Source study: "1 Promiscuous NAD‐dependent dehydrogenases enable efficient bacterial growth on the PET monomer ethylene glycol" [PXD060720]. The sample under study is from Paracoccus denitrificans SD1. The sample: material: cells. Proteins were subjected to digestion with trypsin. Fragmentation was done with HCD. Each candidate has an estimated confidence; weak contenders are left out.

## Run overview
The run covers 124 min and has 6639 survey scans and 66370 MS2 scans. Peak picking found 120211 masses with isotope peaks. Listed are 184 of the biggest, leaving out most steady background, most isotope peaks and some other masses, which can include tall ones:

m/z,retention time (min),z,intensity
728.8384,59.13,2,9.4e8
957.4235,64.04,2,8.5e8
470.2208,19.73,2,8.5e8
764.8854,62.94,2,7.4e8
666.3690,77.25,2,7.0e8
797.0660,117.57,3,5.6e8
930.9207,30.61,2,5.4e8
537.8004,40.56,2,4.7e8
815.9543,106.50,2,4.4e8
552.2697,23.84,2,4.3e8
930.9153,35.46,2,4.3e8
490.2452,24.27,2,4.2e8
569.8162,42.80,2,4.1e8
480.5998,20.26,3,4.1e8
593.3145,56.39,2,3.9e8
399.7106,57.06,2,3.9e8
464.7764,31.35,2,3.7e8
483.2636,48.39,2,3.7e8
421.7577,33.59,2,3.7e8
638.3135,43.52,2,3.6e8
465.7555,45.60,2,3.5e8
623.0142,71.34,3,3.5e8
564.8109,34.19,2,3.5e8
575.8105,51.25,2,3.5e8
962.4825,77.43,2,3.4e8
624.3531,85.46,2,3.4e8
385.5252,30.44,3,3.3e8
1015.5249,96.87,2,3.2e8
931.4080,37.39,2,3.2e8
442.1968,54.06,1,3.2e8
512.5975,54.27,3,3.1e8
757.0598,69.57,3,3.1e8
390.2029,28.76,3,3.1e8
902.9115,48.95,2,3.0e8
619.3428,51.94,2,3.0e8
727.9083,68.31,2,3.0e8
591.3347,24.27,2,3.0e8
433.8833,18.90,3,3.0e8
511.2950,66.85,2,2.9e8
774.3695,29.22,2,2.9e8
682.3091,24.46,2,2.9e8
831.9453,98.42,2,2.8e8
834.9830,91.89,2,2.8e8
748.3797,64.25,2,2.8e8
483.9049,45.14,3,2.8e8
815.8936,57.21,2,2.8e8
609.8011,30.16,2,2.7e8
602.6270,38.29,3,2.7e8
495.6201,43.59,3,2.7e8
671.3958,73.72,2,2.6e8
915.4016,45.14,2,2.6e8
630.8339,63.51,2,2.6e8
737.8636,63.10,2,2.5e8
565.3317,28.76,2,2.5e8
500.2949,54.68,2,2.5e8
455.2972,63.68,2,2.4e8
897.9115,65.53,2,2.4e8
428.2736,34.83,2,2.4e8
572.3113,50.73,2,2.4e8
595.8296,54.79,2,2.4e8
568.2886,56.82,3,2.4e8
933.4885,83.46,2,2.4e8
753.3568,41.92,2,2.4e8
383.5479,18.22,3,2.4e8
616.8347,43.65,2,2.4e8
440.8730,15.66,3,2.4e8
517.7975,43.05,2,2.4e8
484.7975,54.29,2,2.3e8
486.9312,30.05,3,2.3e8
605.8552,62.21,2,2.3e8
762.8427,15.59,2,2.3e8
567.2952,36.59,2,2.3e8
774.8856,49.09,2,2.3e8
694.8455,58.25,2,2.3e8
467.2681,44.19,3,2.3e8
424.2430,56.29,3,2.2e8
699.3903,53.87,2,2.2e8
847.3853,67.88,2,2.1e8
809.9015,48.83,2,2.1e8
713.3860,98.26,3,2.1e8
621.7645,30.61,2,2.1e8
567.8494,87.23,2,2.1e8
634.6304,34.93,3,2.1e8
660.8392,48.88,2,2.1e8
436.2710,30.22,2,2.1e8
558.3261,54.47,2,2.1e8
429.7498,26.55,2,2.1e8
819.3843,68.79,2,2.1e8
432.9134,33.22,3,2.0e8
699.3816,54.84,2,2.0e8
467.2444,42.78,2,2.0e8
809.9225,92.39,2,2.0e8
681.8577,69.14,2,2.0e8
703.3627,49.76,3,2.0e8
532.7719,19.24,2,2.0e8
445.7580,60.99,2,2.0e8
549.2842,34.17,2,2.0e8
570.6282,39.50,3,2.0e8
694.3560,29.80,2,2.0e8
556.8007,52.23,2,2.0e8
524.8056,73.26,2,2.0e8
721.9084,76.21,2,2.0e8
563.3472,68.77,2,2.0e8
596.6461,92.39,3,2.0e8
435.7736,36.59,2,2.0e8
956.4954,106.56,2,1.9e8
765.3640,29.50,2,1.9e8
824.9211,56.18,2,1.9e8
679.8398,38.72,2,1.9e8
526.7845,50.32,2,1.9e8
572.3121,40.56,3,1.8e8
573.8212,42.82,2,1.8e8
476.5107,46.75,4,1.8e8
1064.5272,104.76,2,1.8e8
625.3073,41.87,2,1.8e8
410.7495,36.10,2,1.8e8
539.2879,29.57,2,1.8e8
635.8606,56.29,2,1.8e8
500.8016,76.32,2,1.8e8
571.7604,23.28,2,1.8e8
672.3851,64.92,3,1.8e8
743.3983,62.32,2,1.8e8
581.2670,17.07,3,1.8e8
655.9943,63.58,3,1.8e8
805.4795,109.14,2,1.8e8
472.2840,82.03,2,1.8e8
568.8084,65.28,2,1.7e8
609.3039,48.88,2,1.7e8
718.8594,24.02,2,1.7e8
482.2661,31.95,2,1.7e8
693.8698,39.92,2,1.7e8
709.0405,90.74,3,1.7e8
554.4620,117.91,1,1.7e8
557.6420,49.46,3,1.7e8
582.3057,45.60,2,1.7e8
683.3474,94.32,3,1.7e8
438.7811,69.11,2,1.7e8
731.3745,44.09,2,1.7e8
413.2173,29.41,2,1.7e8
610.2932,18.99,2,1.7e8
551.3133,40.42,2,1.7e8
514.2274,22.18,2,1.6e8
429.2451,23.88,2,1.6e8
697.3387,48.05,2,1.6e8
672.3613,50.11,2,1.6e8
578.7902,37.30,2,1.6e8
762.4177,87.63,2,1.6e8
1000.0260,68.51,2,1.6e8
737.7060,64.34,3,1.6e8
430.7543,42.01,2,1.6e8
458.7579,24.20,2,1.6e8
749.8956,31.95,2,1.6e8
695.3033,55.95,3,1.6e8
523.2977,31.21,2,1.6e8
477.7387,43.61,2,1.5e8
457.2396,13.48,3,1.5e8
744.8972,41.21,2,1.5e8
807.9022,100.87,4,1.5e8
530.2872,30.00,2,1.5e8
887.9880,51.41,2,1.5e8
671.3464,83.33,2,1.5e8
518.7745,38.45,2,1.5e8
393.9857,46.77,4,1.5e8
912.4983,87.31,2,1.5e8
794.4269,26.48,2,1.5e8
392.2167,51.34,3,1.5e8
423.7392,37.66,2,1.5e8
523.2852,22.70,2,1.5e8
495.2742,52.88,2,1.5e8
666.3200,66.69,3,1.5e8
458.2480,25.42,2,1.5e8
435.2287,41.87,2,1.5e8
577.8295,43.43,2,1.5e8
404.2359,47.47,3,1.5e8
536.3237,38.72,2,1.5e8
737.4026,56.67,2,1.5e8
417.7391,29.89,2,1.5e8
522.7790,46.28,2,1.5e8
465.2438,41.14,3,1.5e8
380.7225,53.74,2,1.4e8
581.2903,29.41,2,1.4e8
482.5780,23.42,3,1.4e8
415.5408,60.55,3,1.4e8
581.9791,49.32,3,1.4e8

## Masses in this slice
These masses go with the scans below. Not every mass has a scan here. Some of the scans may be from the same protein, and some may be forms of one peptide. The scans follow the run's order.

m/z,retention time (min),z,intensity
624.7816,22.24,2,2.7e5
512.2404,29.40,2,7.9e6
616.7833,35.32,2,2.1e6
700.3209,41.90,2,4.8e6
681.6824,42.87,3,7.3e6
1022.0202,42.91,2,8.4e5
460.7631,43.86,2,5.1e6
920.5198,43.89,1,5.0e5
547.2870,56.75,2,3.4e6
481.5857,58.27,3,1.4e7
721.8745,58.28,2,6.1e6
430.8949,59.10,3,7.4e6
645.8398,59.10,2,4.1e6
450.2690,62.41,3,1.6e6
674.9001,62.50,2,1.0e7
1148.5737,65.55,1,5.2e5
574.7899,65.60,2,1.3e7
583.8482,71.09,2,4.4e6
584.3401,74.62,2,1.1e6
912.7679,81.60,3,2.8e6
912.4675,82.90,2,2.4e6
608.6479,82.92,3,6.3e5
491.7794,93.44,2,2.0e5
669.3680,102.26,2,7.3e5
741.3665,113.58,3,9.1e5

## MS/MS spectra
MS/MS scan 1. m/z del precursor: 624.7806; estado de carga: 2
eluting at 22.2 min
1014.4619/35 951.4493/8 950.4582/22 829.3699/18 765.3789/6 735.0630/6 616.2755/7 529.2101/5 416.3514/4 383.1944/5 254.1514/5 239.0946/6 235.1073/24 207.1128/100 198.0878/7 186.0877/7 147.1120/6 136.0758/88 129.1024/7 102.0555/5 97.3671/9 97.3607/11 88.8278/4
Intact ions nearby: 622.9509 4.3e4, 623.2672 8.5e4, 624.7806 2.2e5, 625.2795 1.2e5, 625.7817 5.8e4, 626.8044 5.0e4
Assignments: {"y1": 147.1120, "y7": 829.3699, "y10": 1014.4619, "b2": 235.1073, "y1-H2O": 129.1024, "y7-CH4SO": 765.3789, "y10-CH4SO": 950.4582, "a2": 207.1128, "precursor-NH3^2+": 616.2755, "int(GGA)": 186.0877, "imm Y": 136.0758}
ID: AYGGAYDVM(+15.99)ASK - very likely, 90%
Source protein: Propionyl-CoA carboxylase beta chain (Pden_3688, A1B8B1)

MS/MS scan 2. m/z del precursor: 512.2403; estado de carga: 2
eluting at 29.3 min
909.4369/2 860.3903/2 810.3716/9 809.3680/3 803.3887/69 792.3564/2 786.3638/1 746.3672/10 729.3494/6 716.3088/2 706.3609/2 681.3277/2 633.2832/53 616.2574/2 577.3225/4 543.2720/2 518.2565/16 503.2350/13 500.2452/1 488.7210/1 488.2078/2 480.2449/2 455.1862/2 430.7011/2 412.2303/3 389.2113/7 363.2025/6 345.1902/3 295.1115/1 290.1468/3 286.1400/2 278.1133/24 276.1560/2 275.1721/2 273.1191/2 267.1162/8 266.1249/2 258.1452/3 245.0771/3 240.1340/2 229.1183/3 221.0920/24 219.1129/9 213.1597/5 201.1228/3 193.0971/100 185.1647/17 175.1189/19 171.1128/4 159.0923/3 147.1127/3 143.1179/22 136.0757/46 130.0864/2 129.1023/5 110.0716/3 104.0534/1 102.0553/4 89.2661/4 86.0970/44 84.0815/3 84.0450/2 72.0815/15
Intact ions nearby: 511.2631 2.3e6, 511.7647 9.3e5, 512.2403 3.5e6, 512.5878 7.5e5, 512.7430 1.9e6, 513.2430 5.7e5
Assignments: {"y1": 175.1189, "y2": 290.1468, "y4": 518.2565, "y5": 633.2832, "y6": 746.3672, "y7": 909.4369, "b2": 278.1133, "y2-NH3": 273.1191, "y4-H2O": 500.2452, "y5-NH3": 616.2574, "a3": 363.2025, "precursor-H2O^2+": 503.2350, "int(ID-CO)": 201.1228, "int(ID)": 229.1183, "imm L/I": 86.0970, "imm Y": 136.0757}
ID: NYIDDLDR - near certain, 99%
Source protein: ImmA/IrrE family metallo-endopeptidase (DI616_10170, A0A533I6I1)

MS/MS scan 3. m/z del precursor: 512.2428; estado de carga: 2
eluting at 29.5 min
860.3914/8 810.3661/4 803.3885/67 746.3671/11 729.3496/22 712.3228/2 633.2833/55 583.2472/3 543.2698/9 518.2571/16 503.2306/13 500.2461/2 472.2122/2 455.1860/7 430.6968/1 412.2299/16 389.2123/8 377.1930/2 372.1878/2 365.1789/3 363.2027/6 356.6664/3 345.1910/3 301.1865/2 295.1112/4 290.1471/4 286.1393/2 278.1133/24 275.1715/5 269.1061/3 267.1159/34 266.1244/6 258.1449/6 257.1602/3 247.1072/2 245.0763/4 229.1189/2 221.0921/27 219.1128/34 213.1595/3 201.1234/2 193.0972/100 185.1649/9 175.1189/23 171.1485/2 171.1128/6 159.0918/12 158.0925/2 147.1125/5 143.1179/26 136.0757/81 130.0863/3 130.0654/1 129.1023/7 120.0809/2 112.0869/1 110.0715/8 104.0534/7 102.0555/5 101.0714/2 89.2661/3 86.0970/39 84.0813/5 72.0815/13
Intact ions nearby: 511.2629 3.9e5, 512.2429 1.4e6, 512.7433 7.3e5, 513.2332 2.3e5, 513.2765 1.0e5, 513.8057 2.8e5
Same precursor as scan 2 and at about the same time. Recurring here: that scan's b2, y1, y2, y4, y5 and y6.
Assignments: {"y1": 175.1189, "y2": 290.1471, "y4": 518.2571, "y5": 633.2833, "y6": 746.3671, "b2": 278.1133, "y1-NH3": 158.0925, "y4-H2O": 500.2461, "a3": 363.2027, "precursor-H2O^2+": 503.2306, "imm L/I": 86.0970, "imm R-NH3": 112.0869, "imm Y": 136.0757}
ID: NYIDDLDR - near certain, 98%
Source protein: ImmA/IrrE family metallo-endopeptidase (DI616_10170, A0A533I6I1)

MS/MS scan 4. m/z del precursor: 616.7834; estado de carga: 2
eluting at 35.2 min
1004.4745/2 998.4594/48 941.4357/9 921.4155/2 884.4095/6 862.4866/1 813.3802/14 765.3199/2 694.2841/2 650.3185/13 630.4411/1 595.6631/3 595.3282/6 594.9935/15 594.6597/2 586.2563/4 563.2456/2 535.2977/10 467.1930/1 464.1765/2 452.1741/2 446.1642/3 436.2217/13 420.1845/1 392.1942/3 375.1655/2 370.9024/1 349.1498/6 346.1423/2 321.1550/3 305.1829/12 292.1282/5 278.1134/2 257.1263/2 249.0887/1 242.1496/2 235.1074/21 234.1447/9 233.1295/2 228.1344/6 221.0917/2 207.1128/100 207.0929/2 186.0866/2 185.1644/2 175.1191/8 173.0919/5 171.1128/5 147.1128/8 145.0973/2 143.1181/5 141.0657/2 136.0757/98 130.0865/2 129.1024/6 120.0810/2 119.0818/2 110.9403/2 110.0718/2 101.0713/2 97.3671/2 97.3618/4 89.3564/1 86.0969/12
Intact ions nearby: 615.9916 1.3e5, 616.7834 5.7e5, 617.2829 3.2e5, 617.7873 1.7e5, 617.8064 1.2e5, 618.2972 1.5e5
Relative to scan 1, this peptide measures about 15.99 Da lighter. Shared peaks include scan 1's b2 and y1. Moved by the same mass: that scan's y7 to 813.3802, y10 to 998.4594.
Assignments: {"y1": 147.1128, "y2": 234.1447, "y3": 305.1829, "y4": 436.2217, "y6": 650.3185, "y7": 813.3802, "y8": 884.4095, "y9": 941.4357, "y10": 998.4594, "b2": 235.1074, "b3": 292.1282, "b4": 349.1498, "b5": 420.1845, "y1-H2O": 129.1024, "y1-NH3": 130.0865, "a2": 207.1128, "a4": 321.1550, "a5": 392.1942, "int(GGA)": 186.0866, "int(YG)": 221.0917, "int(YGG)": 278.1134, "int(DVM)": 346.1423, "imm Y": 136.0757}
ID: AYGGAYDVMASK - near certain, 99%
Source protein: Propionyl-CoA carboxylase beta chain (Pden_3688, A1B8B1)

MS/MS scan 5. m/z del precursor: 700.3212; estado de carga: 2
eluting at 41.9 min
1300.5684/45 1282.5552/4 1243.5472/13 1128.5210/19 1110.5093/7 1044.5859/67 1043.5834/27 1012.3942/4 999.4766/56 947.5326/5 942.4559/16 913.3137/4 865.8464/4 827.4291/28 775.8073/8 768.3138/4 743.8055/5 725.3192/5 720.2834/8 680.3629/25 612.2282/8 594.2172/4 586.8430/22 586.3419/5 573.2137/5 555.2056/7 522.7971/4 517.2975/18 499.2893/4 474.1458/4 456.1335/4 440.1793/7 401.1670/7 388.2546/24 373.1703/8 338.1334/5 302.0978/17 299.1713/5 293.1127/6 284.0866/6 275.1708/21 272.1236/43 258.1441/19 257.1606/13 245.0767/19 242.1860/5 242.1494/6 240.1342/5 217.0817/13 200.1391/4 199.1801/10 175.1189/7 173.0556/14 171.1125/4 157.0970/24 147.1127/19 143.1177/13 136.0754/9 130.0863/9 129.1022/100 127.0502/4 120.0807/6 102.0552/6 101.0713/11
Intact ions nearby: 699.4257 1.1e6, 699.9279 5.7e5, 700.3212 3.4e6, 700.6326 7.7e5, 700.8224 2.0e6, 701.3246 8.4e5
Assignments: {"y1": 147.1127, "y2": 275.1708, "y3": 388.2546, "y4": 517.2975, "y5": 680.3629, "y6": 827.4291, "y7": 942.4559, "y8": 999.4766, "y9": 1128.5210, "y10": 1243.5472, "y11": 1300.5684, "b2": 157.0970, "b3": 272.1236, "b4": 401.1670, "b6": 573.2137, "b7": 720.2834, "b9": 1012.3942, "y1-NH3": 130.0863, "y2-H2O": 257.1606, "y2-NH3": 258.1441, "y4-H2O": 499.2893, "y9-H2O": 1110.5093, "y11-H2O": 1282.5552, "b5-H2O": 440.1793, "b6-H2O": 555.2056, "a2": 129.1022, "a4": 373.1703, "int(GD)": 173.0556, "int(DE-CO)": 217.0817, "int(IQ)": 242.1494, "int(DE)": 245.0767, "int(GDE-H2O)": 284.0866, "int(YE)": 293.1127, "int(GDE)": 302.0978, "imm Q": 101.0713, "imm E": 102.0552, "imm F": 120.0807, "imm Y": 136.0754}
ID: VGDEGDFYEIQK - near certain, 99%
Source protein: Propionyl-CoA carboxylase beta chain (Pden_3688, A1B8B1)

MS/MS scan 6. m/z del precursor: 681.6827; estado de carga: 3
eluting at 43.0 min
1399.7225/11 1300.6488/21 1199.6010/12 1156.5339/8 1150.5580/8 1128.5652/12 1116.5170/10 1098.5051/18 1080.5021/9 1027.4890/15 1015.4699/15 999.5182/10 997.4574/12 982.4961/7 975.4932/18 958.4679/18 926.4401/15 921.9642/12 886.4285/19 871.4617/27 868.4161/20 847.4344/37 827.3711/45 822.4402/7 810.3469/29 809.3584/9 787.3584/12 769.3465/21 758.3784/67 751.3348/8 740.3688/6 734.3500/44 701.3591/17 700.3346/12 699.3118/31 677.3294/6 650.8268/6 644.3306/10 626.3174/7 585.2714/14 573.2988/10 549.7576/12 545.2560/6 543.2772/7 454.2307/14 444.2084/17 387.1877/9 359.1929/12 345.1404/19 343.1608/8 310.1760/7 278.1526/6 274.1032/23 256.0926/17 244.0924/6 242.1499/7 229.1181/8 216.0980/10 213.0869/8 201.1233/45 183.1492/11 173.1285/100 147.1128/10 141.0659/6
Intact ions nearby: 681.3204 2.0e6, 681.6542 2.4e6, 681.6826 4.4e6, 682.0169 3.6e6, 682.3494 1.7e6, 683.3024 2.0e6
Assignments: {"y1": 147.1128, "y5": 573.2988, "y7": 701.3591, "y8": 758.3784, "y9": 871.4617, "y10": 999.5182, "y11": 1128.5652, "y12": 1199.6010, "y13": 1300.6488, "y13^2+": 650.8268, "y18^2+": 921.9642, "b2": 201.1233, "b5": 545.2560, "b6": 644.3306, "y8-H2O": 740.3688, "y10-NH3": 982.4961, "b6-H2O": 626.3174, "b10-NH3": 1027.4890, "a2": 173.1285, "int(GAS)": 216.0980, "int(NEV)": 343.1608, "int(TNE)": 345.1404, "int(VTNE)": 444.2084}
ID: TVTNEVVTAEQLGGASTHTK - near certain, 99%
Source protein: Propionyl-CoA carboxylase beta chain (Pden_3688, A1B8B1)
Apparently also in the isolation window: EGVDRETVETVQNMGSYK, charge 3, m/z 681.32; its peaks: y2 310.1760, y4 454.2307, y5 585.2714, y6 699.3118, b7 787.3584, y7 827.3711, b8 886.4285, y8 926.4401, b9 1015.4699, b10 1116.5170, y10 1156.5339

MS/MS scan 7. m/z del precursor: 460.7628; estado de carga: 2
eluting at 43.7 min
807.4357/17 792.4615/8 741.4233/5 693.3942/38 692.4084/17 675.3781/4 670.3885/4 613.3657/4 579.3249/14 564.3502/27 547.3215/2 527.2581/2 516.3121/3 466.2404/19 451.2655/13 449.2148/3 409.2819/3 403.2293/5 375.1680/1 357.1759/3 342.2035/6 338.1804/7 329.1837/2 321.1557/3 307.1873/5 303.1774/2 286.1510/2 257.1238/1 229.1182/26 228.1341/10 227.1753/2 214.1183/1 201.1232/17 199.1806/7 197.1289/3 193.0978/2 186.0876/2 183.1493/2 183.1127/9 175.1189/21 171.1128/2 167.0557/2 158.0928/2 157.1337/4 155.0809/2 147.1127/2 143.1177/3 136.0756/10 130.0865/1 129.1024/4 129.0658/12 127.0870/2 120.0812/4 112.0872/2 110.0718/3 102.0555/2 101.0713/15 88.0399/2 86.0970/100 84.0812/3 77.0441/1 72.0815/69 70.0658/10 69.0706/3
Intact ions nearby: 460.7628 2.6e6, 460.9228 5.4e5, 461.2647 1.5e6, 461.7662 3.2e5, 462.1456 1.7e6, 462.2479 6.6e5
Assignments: {"y1": 175.1189, "y2": 338.1804, "y3": 451.2655, "y4": 564.3502, "y5": 693.3942, "y6": 792.4615, "b2": 129.0658, "b3": 228.1341, "b4": 357.1759, "y1-NH3": 158.0928, "y2-NH3": 321.1557, "y4-NH3": 547.3215, "y5-H2O": 675.3781, "a2": 101.0713, "a4": 329.1837, "int(AV-CO)": 143.1177, "int(AV)": 171.1128, "int(IL-CO)": 199.1806, "int(VE-CO)": 201.1232, "int(IL)": 227.1753, "int(VE)": 229.1182, "int(VEI)": 342.2035, "imm V": 72.0815, "imm L/I": 86.0970, "imm E": 102.0555, "imm R-NH3": 112.0872, "imm Y": 136.0756}
ID: GAVEILYR - near certain, 99%
Source protein: Propionyl-CoA carboxylase beta chain (Pden_3688, A1B8B1)

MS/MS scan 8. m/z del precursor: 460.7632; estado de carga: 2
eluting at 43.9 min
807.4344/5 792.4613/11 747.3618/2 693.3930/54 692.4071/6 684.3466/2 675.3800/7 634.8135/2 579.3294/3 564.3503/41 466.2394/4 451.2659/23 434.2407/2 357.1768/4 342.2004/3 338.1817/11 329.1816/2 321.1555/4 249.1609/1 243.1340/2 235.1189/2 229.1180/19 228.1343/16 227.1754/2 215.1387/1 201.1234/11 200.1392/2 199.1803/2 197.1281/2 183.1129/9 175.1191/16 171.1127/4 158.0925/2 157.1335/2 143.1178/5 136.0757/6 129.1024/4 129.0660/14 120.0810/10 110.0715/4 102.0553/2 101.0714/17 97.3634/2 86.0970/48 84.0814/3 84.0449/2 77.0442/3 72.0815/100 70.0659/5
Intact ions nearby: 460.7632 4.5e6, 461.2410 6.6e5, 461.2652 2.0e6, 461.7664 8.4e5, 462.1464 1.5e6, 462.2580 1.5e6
Same precursor as scan 7 and at about the same time. The peaks in common include scan 7's b3, b4, y1, y2, y3, y4, y5 and y6.
Assignments: {"y1": 175.1191, "y2": 338.1817, "y3": 451.2659, "y4": 564.3503, "y5": 693.3930, "y6": 792.4613, "b2": 129.0660, "b3": 228.1343, "b4": 357.1768, "y1-NH3": 158.0925, "y2-NH3": 321.1555, "y3-NH3": 434.2407, "y5-H2O": 675.3800, "a2": 101.0714, "a3": 200.1392, "a4": 329.1816, "int(AV-CO)": 143.1178, "int(AV)": 171.1127, "int(IL-CO)": 199.1803, "int(VE-CO)": 201.1234, "int(EI-CO)": 215.1387, "int(IL)": 227.1754, "int(VE)": 229.1180, "int(EI)": 243.1340, "int(VEI)": 342.2004, "imm V": 72.0815, "imm E-H2O": 84.0449, "imm L/I": 86.0970, "imm E": 102.0553, "imm Y": 136.0757}
ID: GAVEILYR - near certain, 99%
Source protein: Propionyl-CoA carboxylase beta chain (Pden_3688, A1B8B1)

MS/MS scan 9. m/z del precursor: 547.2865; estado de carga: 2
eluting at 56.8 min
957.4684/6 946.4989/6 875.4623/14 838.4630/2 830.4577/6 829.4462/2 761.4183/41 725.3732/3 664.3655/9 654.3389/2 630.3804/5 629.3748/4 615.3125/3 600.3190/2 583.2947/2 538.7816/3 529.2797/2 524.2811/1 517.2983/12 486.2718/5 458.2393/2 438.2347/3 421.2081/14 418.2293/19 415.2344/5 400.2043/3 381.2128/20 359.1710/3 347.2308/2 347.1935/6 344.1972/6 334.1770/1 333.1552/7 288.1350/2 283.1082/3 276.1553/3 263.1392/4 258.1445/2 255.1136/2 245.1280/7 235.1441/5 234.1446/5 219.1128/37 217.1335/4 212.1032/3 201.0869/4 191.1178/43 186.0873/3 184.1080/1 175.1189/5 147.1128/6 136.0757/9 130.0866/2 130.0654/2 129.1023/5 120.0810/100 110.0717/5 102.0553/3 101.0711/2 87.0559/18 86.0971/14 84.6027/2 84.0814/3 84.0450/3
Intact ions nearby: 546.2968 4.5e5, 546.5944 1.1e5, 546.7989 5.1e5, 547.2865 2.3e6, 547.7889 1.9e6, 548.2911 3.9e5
Assignments: {"y1": 147.1128, "y2": 276.1553, "y3": 347.1935, "y4": 418.2293, "y5": 517.2983, "y6": 664.3655, "y7": 761.4183, "y7^2+": 381.2128, "y8": 875.4623, "y8^2+": 438.2347, "y9": 946.4989, "b2": 219.1128, "b3": 333.1552, "y1-H2O": 129.1023, "y1-NH3": 130.0866, "y2-H2O": 258.1445, "a2": 191.1178, "int(NP-CO)": 184.1080, "int(AN)": 186.0873, "int(AE)": 201.0869, "int(NP)": 212.1032, "int(PF-CO)": 217.1335, "int(PF)": 245.1280, "int(PFV)": 344.1972, "int(NPF)": 359.1710, "int(PFVA)": 415.2344, "int(NPFV)": 458.2393, "int(PFVAA)": 486.2718, "int(PFVAAE)": 615.3125, "imm E-H2O": 84.0450, "imm K-NH3": 84.0814, "imm N": 87.0559, "imm E": 102.0553, "imm F": 120.0810}
ID: FANPFVAAEK - near certain, 99%
Source protein: Propionyl-CoA carboxylase beta chain (Pden_3688, A1B8B1)

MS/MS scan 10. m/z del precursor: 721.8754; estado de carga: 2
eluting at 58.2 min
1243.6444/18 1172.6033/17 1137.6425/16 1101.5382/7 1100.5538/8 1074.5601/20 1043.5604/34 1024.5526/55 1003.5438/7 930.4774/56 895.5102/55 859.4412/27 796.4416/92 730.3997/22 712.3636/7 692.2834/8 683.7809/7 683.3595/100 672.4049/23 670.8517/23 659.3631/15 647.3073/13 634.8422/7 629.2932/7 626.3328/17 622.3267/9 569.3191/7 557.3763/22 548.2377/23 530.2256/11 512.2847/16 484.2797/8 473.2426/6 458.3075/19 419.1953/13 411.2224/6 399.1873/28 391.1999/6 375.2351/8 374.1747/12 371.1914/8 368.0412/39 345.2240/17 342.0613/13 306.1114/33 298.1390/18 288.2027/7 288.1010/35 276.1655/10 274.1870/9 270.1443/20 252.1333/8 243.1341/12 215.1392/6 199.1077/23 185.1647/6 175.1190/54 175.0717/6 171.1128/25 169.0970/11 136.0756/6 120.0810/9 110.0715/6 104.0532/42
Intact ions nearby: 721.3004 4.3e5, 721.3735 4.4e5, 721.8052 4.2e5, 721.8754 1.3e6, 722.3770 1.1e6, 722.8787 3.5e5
Assignments: {"y1": 175.1190, "y2": 288.2027, "y5": 626.3328, "y6": 683.3595, "y7": 796.4416, "y8": 895.5102, "y9": 1024.5526, "y10": 1137.6425, "y10^2+": 569.3191, "y11^2+": 634.8422, "b2": 175.0717, "b3": 306.1114, "b4": 419.1953, "b5": 548.2377, "b6": 647.3073, "b3-H2O": 288.1010, "b5-H2O": 530.2256, "b6-H2O": 629.2932, "a4": 391.1999, "int(LG)": 171.1128, "int(LE-CO)": 215.1392, "int(LE)": 243.1341, "int(MLE)": 374.1747, "int(MLEV)": 473.2426, "imm M": 104.0532, "imm H": 110.0715}
ID: SSMLEVLGSNHIR - near certain, 99%
Source protein: Binding-protein-dependent transport systems inner membrane component (Pden_1327, A1B1N8)

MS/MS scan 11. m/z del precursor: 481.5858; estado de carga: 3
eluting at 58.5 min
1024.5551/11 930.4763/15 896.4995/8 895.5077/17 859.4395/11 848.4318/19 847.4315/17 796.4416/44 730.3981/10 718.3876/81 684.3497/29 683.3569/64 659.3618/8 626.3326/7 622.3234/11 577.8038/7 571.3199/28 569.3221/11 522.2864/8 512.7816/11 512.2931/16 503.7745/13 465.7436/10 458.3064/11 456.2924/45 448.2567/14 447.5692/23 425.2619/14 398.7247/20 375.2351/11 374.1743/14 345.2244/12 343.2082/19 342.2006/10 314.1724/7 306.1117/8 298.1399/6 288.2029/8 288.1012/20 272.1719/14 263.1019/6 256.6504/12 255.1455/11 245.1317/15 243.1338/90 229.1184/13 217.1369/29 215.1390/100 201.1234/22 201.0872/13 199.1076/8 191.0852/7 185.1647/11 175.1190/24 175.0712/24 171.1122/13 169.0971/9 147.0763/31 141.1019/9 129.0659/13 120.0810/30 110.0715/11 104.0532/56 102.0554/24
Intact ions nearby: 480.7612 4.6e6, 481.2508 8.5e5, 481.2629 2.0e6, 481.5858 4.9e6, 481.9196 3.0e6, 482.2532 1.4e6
Same neutral mass as scan 10, in a different charge state and at about the same time. Shared peaks include that scan's y1, y2, y5, y6, y7, y8, y9 and y10^2+.
Assignments: {"y1": 175.1190, "y2": 288.2029, "y3": 425.2619, "y5": 626.3326, "y6": 683.3569, "y7": 796.4416, "y7^2+": 398.7247, "y8": 895.5077, "y8^2+": 448.2567, "y9": 1024.5551, "y9^2+": 512.7816, "y10^2+": 569.3221, "b2": 175.0712, "b3": 306.1117, "y9-H2O^2+": 503.7745, "b3-H2O": 288.1012, "a2": 147.0763, "int(LEV)": 342.2006, "int(MLE)": 374.1743, "imm E": 102.0554, "imm M": 104.0532, "imm H": 110.0715}
ID: SSMLEVLGSNHIR - near certain, 98%
Source protein: Binding-protein-dependent transport systems inner membrane component (Pden_1327, A1B1N8)
Apparently also in the isolation window: LEFDLAPR, charge 2, m/z 480.76; its peaks: b2 243.1338, y2 272.1719, y3 343.2082, y4 456.2924, y5 571.3199, y6 718.3876, y7 847.4315

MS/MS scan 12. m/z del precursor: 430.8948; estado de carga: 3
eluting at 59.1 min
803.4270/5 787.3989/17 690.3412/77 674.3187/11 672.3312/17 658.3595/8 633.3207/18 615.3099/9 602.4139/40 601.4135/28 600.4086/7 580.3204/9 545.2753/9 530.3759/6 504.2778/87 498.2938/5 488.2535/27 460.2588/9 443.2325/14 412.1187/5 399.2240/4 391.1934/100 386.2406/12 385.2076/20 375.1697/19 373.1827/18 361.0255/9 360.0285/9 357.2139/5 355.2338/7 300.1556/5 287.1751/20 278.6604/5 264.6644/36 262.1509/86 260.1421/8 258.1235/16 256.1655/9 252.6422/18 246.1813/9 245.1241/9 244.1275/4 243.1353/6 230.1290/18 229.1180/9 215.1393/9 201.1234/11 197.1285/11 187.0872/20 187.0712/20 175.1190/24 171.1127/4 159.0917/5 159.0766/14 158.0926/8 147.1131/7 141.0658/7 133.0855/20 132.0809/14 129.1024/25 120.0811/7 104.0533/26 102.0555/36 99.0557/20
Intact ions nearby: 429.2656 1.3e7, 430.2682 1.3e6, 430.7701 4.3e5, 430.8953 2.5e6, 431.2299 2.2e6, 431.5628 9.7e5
Assignments: {"y1": 175.1190, "y2": 262.1509, "y3": 391.1934, "y4": 504.2778, "y4^2+": 252.6422, "y5": 633.3207, "y6": 690.3412, "y7": 803.4270, "y10^2+": 580.3204, "b2": 260.1421, "b3": 375.1697, "b4": 488.2535, "b6": 658.3595, "b7": 787.3989, "y1-NH3": 158.0926, "y2-NH3": 245.1241, "y3-H2O": 373.1827, "y4-NH3^2+": 244.1275, "y5-H2O": 615.3099, "y6-H2O": 672.3312, "a4": 460.2588, "int(GE-CO)": 159.0766, "int(LG)": 171.1127, "int(GE)": 187.0712, "int(DI-CO)": 201.1234, "int(EL-CO)": 215.1393, "int(DI)": 229.1180, "int(EL)": 243.1353, "int(LGE)": 300.1556, "int(KDI)": 357.2139, "int(DILG)": 399.2240, "imm E": 102.0555, "imm M": 104.0533}
ID: MKDILGELESR - near certain, 99%
Source protein: Propionyl-CoA carboxylase beta chain (Pden_3688, A1B8B1)

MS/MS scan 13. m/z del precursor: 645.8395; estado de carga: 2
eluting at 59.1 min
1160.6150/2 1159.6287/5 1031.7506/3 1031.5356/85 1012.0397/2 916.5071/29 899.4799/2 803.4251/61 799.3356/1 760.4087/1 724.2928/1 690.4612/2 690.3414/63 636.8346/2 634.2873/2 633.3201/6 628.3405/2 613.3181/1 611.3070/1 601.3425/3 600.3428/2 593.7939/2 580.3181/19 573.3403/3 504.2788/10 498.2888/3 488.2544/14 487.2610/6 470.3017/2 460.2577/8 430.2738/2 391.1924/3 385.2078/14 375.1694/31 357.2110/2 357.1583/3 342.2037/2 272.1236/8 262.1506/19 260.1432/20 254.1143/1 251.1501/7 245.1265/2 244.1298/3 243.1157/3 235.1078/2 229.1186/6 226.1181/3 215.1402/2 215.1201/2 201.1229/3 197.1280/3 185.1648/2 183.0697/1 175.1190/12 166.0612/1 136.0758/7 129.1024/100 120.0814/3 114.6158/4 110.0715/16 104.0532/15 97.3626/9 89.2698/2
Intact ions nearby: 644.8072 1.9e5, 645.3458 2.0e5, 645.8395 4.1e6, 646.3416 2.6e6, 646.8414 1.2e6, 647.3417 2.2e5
Same neutral mass as scan 12, at another charge and at about the same time. Recurring here: scan 12's y1, y2, y3, y4, y5, y6, y7 and y10^2+.
Assignments: {"y1": 175.1190, "y2": 262.1506, "y3": 391.1924, "y4": 504.2788, "y5": 633.3201, "y6": 690.3414, "y7": 803.4251, "y8": 916.5071, "y9": 1031.5356, "y10": 1159.6287, "y10^2+": 580.3181, "b2": 260.1432, "b3": 375.1694, "b4": 488.2544, "b5": 601.3425, "y2-NH3": 245.1265, "y8-NH3": 899.4799, "b2-NH3": 243.1157, "b3-H2O": 357.1583, "a4": 460.2577, "a5": 573.3403, "precursor-H2O^2+": 636.8346, "int(DI-CO)": 201.1229, "int(DI)": 229.1186, "int(KD)": 244.1298, "int(DIL)": 342.2037, "int(KDI)": 357.2110, "imm M": 104.0532}
ID: MKDILGELESR - near certain, 99%
Source protein: Propionyl-CoA carboxylase beta chain (Pden_3688, A1B8B1)

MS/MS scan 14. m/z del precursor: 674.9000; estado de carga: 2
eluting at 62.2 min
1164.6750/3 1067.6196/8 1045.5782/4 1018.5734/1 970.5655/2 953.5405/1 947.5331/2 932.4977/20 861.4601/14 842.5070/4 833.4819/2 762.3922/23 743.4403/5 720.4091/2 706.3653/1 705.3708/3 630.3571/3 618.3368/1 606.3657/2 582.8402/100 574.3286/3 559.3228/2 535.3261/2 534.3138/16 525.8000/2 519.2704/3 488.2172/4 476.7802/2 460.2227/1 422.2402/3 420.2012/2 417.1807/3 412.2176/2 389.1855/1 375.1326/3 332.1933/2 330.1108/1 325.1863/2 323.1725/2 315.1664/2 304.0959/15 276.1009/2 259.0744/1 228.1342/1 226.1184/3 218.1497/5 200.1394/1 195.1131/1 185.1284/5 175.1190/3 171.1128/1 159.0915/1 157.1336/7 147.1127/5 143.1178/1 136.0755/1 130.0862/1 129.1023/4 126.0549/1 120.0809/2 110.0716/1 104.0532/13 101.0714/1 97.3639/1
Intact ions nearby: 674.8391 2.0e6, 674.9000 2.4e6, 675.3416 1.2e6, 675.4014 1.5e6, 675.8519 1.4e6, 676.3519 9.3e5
Assignments: {"y1": 147.1127, "y2": 218.1497, "y3": 332.1933, "y5": 559.3228, "y6": 630.3571, "y7": 743.4403, "y8": 842.5070, "y9": 970.5655, "y10": 1067.6196, "y10^2+": 534.3138, "y11": 1164.6750, "y11^2+": 582.8402, "b2": 185.1284, "b6": 606.3657, "y1-H2O": 129.1023, "y1-NH3": 130.0862, "y2-H2O": 200.1394, "y3-NH3": 315.1664, "y9-NH3": 953.5405, "y10-NH3^2+": 525.8000, "y11-NH3^2+": 574.3286, "a2": 157.1336, "int(PP)": 195.1131, "int(PQ)": 226.1184, "int(QV)": 228.1342, "int(PPQ)": 323.1725, "int(PQV)": 325.1863, "int(PPQV)": 422.2402, "int(PPQVL)": 535.3261, "imm Q": 101.0714}
ID: ALPPQVLANLNAK - near certain, 99%
Source protein: Binding-protein-dependent transport systems inner membrane component (Pden_1327, A1B1N8)

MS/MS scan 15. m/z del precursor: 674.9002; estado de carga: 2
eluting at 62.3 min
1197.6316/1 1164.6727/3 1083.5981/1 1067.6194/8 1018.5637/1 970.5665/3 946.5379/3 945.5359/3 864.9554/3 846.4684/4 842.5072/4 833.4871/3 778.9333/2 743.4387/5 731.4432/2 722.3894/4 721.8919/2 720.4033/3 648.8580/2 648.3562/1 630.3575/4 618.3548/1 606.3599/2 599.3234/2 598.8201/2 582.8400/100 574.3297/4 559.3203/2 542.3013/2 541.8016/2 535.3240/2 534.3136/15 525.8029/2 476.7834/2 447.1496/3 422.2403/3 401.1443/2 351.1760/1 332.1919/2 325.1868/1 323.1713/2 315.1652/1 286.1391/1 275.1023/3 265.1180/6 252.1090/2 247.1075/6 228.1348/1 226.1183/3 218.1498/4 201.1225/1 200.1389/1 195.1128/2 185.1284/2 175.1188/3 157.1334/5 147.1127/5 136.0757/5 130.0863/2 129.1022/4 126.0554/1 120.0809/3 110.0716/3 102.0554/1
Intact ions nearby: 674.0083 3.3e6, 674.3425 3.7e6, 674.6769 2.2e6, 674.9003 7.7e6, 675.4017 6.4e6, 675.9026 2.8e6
Same precursor as scan 14 and at about the same time. Shared peaks include scan 14's y6, y7, y8, y9, y10, y10^2+, y11 and y11^2+.
Assignments: {"y1": 147.1127, "y2": 218.1498, "y3": 332.1919, "y5": 559.3203, "y6": 630.3575, "y7": 743.4387, "y8": 842.5072, "y9": 970.5665, "y10": 1067.6194, "y10^2+": 534.3136, "y11": 1164.6727, "y11^2+": 582.8400, "b2": 185.1284, "b6": 606.3599, "y1-H2O": 129.1022, "y1-NH3": 130.0863, "y2-H2O": 200.1389, "y2-NH3": 201.1225, "y3-NH3": 315.1652, "y10-NH3^2+": 525.8029, "y11-NH3^2+": 574.3297, "a2": 157.1334, "int(PP)": 195.1128, "int(PQ)": 226.1183, "int(QV)": 228.1348, "int(PPQ)": 323.1713, "int(PQV)": 325.1868, "int(PPQV)": 422.2403, "int(PPQVL)": 535.3240}
ID: ALPPQVLANLNAK - near certain, 99%
Source protein: Binding-protein-dependent transport systems inner membrane component (Pden_1327, A1B1N8)
Apparently also in the isolation window: EYGDLFVNHVDLSEVKR, charge 3, m/z 674.01; its peaks: y1 175.1188, y5 618.3548, y6 731.4432, y7 846.4684, y8 945.5359

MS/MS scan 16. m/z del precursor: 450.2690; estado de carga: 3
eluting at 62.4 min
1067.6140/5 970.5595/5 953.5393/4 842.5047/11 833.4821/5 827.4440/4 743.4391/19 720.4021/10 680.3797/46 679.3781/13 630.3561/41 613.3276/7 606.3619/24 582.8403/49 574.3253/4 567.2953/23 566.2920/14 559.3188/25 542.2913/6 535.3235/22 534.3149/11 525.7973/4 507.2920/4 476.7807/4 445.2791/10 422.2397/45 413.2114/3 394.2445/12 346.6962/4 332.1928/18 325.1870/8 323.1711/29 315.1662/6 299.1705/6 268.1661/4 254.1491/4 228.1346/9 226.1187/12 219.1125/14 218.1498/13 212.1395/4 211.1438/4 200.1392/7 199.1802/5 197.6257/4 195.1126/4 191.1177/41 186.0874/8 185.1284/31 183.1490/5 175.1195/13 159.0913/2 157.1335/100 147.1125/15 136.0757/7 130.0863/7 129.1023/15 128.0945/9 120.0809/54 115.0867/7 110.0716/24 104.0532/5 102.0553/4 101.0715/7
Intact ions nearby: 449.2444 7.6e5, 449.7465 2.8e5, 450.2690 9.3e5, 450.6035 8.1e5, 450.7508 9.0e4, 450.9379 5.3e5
The same neutral mass as scan 14, in a different charge state and at about the same time. Recurring here: that scan's y5, y6, y7, y8, y9, y10, y10^2+ and y11^2+.
Assignments: {"y1": 147.1125, "y2": 218.1498, "y3": 332.1928, "y4": 445.2791, "y5": 559.3188, "y6": 630.3561, "y7": 743.4391, "y8": 842.5047, "y9": 970.5595, "y10": 1067.6140, "y10^2+": 534.3149, "y11^2+": 582.8403, "b2": 185.1284, "b5": 507.2920, "b6": 606.3619, "y1-H2O": 129.1023, "y1-NH3": 130.0863, "y2-H2O": 200.1392, "y3-NH3": 315.1662, "y5-NH3": 542.2913, "y6-NH3": 613.3276, "y9-NH3": 953.5393, "y10-NH3^2+": 525.7973, "y11-NH3^2+": 574.3253, "a2": 157.1335, "int(LP-CO)": 183.1490, "int(AN)": 186.0874, "int(PP)": 195.1126, "int(LP)": 211.1438, "int(PQ)": 226.1187, "int(QV)": 228.1346, "int(LAN)": 299.1705, "int(PPQ)": 323.1711, "int(PQV)": 325.1870, "int(ANLN)": 413.2114, "int(PPQV)": 422.2397, "int(PPQVL)": 535.3235, "imm Q": 101.0715}
ID: ALPPQVLANLNAK - near certain, 99%
Source protein: Binding-protein-dependent transport systems inner membrane component (Pden_1327, A1B1N8)

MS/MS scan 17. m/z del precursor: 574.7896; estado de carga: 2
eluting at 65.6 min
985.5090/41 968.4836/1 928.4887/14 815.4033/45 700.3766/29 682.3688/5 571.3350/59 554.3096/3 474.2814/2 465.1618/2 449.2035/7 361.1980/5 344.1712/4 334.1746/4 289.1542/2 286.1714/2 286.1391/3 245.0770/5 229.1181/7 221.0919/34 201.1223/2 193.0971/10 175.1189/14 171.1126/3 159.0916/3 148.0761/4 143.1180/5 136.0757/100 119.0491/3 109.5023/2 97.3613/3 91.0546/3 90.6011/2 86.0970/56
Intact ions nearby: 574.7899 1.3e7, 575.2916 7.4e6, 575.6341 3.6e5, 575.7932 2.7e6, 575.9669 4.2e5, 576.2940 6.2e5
Assignments: {"y1": 175.1189, "y2": 361.1980, "y3": 474.2814, "y4": 571.3350, "y4^2+": 286.1714, "y5": 700.3766, "y6": 815.4033, "y7": 928.4887, "y8": 985.5090, "b2": 221.0919, "b3": 334.1746, "b4": 449.2035, "y2-NH3": 344.1712, "y4-NH3": 554.3096, "y5-H2O": 682.3688, "y8-NH3": 968.4836, "a2": 193.0971, "int(GL-CO)": 143.1180, "int(GL)": 171.1126, "int(LD-CO)": 201.1223, "int(LD)": 229.1181, "int(DE)": 245.0770, "int(GLD)": 286.1391, "imm L/I": 86.0970, "imm Y": 136.0757, "imm W": 159.0916}
ID: YGLDEPLWR - near certain, 99%
Source protein: Binding-protein-dependent transport systems inner membrane component (Pden_1327, A1B1N8)

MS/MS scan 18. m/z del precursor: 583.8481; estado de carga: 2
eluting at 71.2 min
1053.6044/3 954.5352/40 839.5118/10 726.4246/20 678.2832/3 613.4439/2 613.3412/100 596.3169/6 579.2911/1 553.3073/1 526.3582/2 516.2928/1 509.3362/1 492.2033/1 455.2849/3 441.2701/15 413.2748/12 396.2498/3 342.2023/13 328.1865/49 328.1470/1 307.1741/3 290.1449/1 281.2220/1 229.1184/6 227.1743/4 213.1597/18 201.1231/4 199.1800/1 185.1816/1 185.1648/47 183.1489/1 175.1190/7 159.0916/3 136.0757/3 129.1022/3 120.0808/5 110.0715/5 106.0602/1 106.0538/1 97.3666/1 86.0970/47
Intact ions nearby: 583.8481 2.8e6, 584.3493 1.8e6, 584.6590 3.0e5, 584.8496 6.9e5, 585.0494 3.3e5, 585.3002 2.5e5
Assignments: {"y1": 175.1190, "y4": 516.2928, "y5": 613.3412, "y5^2+": 307.1741, "y6": 726.4246, "y7": 839.5118, "y8": 954.5352, "y9": 1053.6044, "b2": 213.1597, "b3": 328.1865, "b4": 441.2701, "y5-NH3": 596.3169, "a2": 185.1648, "a4": 413.2748, "int(LL-CO)": 199.1800, "int(DL-CO)": 201.1231, "int(LL)": 227.1743, "int(DL)": 229.1184, "int(DLL)": 342.2023, "imm L/I": 86.0970}
ID: LVDLLPLNNR - near certain, 99%
Source protein: Propionyl-CoA carboxylase beta chain (Pden_3688, A1B8B1)

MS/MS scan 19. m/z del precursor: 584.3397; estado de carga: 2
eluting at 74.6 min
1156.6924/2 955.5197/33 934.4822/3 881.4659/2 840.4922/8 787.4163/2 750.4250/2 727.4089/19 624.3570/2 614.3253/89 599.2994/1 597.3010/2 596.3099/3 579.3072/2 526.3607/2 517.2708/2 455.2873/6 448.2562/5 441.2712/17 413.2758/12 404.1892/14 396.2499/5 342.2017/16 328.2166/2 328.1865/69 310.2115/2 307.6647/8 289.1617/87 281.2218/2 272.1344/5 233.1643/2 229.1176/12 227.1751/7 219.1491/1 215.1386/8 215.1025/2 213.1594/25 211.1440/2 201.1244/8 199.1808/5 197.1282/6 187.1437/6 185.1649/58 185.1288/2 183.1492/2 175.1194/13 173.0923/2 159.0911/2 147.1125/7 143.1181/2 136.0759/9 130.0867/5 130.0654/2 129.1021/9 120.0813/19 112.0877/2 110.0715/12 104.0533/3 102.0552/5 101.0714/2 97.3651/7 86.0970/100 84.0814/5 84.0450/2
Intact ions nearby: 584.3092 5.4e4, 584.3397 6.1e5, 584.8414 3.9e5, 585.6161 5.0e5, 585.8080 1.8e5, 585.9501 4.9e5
Compared with scan 18, this peptide measures about 0.98 Da heavier. Recurring here: scan 18's b2, b3, b4 and y1. Shifted by that mass, divided by the ion's charge: that scan's y4 to 517.2708, y5 to 614.3253, y5^2+ to 307.6647, y6 to 727.4089, y7 to 840.4922.
Assignments: {"y1": 175.1194, "y2": 289.1617, "y3": 404.1892, "y4": 517.2708, "y5": 614.3253, "y5^2+": 307.6647, "y6": 727.4089, "y7": 840.4922, "y8": 955.5197, "b2": 213.1594, "b3": 328.1865, "b4": 441.2712, "y2-NH3": 272.1344, "y5-NH3": 597.3010, "a2": 185.1649, "a4": 413.2758, "int(LP-CO)": 183.1492, "int(LL-CO)": 199.1808, "int(DL-CO)": 201.1244, "int(LP)": 211.1440, "int(VD)": 215.1025, "int(LL)": 227.1751, "int(DL)": 229.1176, "int(DLL)": 342.2017, "imm L/I": 86.0970, "imm R-NH3": 112.0877}
ID: LVDLLPLN(+0.98)NR - near certain, 99%
Source protein: Propionyl-CoA carboxylase beta chain (Pden_3688, A1B8B1)

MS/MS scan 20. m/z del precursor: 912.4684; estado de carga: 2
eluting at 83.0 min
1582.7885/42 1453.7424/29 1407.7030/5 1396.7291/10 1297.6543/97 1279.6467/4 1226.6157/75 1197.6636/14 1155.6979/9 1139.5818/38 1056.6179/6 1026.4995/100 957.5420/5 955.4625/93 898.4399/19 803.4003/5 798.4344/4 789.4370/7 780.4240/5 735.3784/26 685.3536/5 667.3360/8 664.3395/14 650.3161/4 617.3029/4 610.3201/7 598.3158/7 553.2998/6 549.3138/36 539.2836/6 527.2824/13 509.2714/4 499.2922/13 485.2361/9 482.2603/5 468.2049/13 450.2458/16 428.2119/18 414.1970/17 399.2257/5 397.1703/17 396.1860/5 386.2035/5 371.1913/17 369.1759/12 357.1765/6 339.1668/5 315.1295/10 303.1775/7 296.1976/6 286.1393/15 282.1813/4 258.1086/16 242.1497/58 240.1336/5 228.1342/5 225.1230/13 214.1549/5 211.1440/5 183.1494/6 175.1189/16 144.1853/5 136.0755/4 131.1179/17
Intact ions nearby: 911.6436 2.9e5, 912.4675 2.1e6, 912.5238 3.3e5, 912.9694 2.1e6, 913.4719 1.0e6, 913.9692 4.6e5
Assignments: {"y1": 175.1189, "y2": 303.1775, "y3": 450.2458, "y4": 549.3138, "y5": 664.3395, "y6": 735.3784, "y7": 898.4399, "y8": 955.4625, "y9": 1026.4995, "y10": 1139.5818, "y11": 1226.6157, "y12": 1297.6543, "y13": 1396.7291, "y14": 1453.7424, "y15": 1582.7885, "b2": 242.1497, "b3": 371.1913, "b4": 428.2119, "b5": 527.2824, "b6": 598.3158, "b7": 685.3536, "b8": 798.4344, "y12-H2O": 1279.6467, "b2-NH3": 225.1230, "b5-H2O": 509.2714, "b7-H2O": 667.3360, "b8-H2O": 780.4240, "a2": 214.1549, "int(GVA)": 228.1342, "int(QE)": 258.1086, "int(EGV)": 286.1393, "int(QEG)": 315.1295, "int(EGVA)": 357.1765, "int(QEGV)": 414.1970, "imm Y": 136.0755}
ID: IQEGVASLAGYADVFQR - near certain, 99%
Source protein: Propionyl-CoA carboxylase beta chain (Pden_3688, A1B8B1)

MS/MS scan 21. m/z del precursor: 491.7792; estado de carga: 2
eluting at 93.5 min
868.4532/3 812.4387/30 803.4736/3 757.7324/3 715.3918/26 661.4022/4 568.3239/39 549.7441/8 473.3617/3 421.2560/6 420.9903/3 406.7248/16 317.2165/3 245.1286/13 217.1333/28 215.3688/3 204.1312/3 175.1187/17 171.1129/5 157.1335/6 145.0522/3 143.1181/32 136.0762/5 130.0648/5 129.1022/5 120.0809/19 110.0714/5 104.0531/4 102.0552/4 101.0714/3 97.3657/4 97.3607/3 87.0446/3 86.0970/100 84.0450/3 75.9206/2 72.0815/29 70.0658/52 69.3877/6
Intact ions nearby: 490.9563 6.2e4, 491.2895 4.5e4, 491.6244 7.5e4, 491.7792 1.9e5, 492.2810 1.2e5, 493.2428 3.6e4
Assignments: {"y1": 175.1187, "y3": 421.2560, "y4": 568.3239, "y5": 715.3918, "y6": 812.4387, "y6^2+": 406.7248, "b2": 171.1129, "a2": 143.1181, "int(PF-CO)": 217.1333, "int(PF)": 245.1286, "imm P": 70.0658, "imm V": 72.0815, "imm L/I": 86.0970, "imm F": 120.0809}
ID: GIPFFFVR - near certain, 99%
Source protein: ImmA/IrrE family metallo-endopeptidase (DI616_10170, A0A533I6I1)

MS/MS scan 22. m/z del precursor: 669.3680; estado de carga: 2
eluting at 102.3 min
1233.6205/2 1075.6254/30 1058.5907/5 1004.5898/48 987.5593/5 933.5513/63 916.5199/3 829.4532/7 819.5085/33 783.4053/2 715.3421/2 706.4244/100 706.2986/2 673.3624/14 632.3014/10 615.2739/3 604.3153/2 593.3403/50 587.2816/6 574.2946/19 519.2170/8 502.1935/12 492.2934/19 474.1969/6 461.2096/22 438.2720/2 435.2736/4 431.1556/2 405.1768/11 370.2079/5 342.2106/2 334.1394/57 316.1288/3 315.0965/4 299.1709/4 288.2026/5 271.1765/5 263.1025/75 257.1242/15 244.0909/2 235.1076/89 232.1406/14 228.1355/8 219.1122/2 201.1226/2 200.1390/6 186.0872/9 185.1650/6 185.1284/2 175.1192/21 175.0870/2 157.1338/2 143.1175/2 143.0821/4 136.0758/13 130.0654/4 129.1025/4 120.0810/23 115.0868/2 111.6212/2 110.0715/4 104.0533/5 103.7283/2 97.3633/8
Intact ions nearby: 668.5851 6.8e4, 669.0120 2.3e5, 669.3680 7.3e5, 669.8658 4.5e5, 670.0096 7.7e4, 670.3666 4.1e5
Assignments: {"y1": 175.1192, "y2": 288.2026, "y3": 435.2736, "y4": 492.2934, "y5": 593.3403, "y6": 706.4244, "y7": 819.5085, "y8": 933.5513, "y9": 1004.5898, "y10": 1075.6254, "b2": 263.1025, "b3": 334.1394, "b4": 405.1768, "b5": 519.2170, "b6": 632.3014, "y2-NH3": 271.1765, "y8-NH3": 916.5199, "y9-NH3": 987.5593, "y10-NH3": 1058.5907, "b3-H2O": 316.1288, "b5-NH3": 502.1935, "b6-NH3": 615.2739, "a2": 235.1076, "int(AA-CO)": 115.0868, "int(AA)": 143.0821, "int(AN)": 186.0872, "int(NI-CO)": 200.1390, "int(FA)": 219.1122, "int(NI)": 228.1355, "int(AAN)": 257.1242, "int(ANI)": 299.1709, "int(AANI)": 370.2079, "imm F": 120.0810}
ID: DFAANIITGFIR - very likely, 90%
Source protein: Propionyl-CoA carboxylase beta chain (Pden_3688, A1B8B1)
Apparently also in the isolation window: AGMVDQLIGYGAGVVLGGDGR, charge 3, m/z 669.01; its peaks: y2 232.1406, y5 461.2096, y6 574.2946, y7 673.3624, b7 715.3421, y9 829.4532

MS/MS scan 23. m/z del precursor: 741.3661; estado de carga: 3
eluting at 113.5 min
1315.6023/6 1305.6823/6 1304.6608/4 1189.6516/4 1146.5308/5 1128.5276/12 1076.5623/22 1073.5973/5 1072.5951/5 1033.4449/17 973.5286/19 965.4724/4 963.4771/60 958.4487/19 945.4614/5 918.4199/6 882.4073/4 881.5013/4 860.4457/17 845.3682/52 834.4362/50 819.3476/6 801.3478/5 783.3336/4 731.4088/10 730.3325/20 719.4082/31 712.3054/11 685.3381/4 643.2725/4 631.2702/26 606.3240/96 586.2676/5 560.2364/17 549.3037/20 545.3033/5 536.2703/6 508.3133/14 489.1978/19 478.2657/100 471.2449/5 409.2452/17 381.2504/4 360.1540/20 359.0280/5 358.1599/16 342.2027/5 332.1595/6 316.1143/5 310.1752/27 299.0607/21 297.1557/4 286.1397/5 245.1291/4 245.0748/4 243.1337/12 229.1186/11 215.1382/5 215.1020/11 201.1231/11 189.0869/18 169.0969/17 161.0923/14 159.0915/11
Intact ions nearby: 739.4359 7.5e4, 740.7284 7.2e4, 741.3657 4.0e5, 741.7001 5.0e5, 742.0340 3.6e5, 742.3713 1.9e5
Assignments: no assignments
ID: no reliable match

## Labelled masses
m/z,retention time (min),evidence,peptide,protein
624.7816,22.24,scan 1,AYGGAYDVM(+15.99)ASK,Propionyl-CoA carboxylase beta chain (A1B8B1)
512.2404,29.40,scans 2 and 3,NYIDDLDR,ImmA/IrrE family metallo-endopeptidase (A0A533I6I1)
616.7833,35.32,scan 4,AYGGAYDVMASK,Propionyl-CoA carboxylase beta chain (A1B8B1)
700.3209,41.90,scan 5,VGDEGDFYEIQK,Propionyl-CoA carboxylase beta chain (A1B8B1)
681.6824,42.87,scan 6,TVTNEVVTAEQLGGASTHTK,Propionyl-CoA carboxylase beta chain (A1B8B1)
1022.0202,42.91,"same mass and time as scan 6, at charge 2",TVTNEVVTAEQLGGASTHTK,Propionyl-CoA carboxylase beta chain (A1B8B1)
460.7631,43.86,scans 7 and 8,GAVEILYR,Propionyl-CoA carboxylase beta chain (A1B8B1)
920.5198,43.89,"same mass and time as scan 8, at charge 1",GAVEILYR,Propionyl-CoA carboxylase beta chain (A1B8B1)
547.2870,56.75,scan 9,FANPFVAAEK,Propionyl-CoA carboxylase beta chain (A1B8B1)
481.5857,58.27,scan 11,SSMLEVLGSNHIR,Binding-protein-dependent transport systems inner membrane component (A1B1N8)
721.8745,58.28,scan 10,SSMLEVLGSNHIR,Binding-protein-dependent transport systems inner membrane component (A1B1N8)
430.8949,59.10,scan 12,MKDILGELESR,Propionyl-CoA carboxylase beta chain (A1B8B1)
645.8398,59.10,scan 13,MKDILGELESR,Propionyl-CoA carboxylase beta chain (A1B8B1)
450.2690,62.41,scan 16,ALPPQVLANLNAK,Binding-protein-dependent transport systems inner membrane component (A1B1N8)
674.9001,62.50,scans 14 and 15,ALPPQVLANLNAK,Binding-protein-dependent transport systems inner membrane component (A1B1N8)
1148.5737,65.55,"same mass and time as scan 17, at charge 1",YGLDEPLWR,Binding-protein-dependent transport systems inner membrane component (A1B1N8)
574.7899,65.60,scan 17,YGLDEPLWR,Binding-protein-dependent transport systems inner membrane component (A1B1N8)
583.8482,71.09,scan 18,LVDLLPLNNR,Propionyl-CoA carboxylase beta chain (A1B8B1)
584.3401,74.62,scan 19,LVDLLPLN(+0.98)NR,Propionyl-CoA carboxylase beta chain (A1B8B1)
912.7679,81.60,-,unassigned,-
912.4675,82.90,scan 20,IQEGVASLAGYADVFQR,Propionyl-CoA carboxylase beta chain (A1B8B1)
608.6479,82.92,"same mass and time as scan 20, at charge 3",IQEGVASLAGYADVFQR,Propionyl-CoA carboxylase beta chain (A1B8B1)
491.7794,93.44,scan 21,GIPFFFVR,ImmA/IrrE family metallo-endopeptidase (A0A533I6I1)
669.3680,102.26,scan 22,DFAANIITGFIR,Propionyl-CoA carboxylase beta chain (A1B8B1)
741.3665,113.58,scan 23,unassigned,-

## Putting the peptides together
- Scans 1, 4, 5, 6, 7, 8, 9, 12, 13, 18, 19, 20 and 22: 9 peptides of Propionyl-CoA carboxylase beta chain (Pden_3688, A1B8B1). These scans cover residues 1-11, 133-149, 200-219, 241-250, 290-313, 401-412, 434-441 and 461-470 of its 510 residues.
- Scans 2, 3 and 21: 2 peptides of ImmA/IrrE family metallo-endopeptidase (DI616_10170, A0A533I6I1). These scans cover residues 162-169 and 325-332 of its 477 residues.
- Scans 10, 11, 14, 15, 16 and 17: 3 peptides of Binding-protein-dependent transport systems inner membrane component (Pden_1327, A1B1N8). These scans cover residues 40-61 and 194-206 of its 305 residues.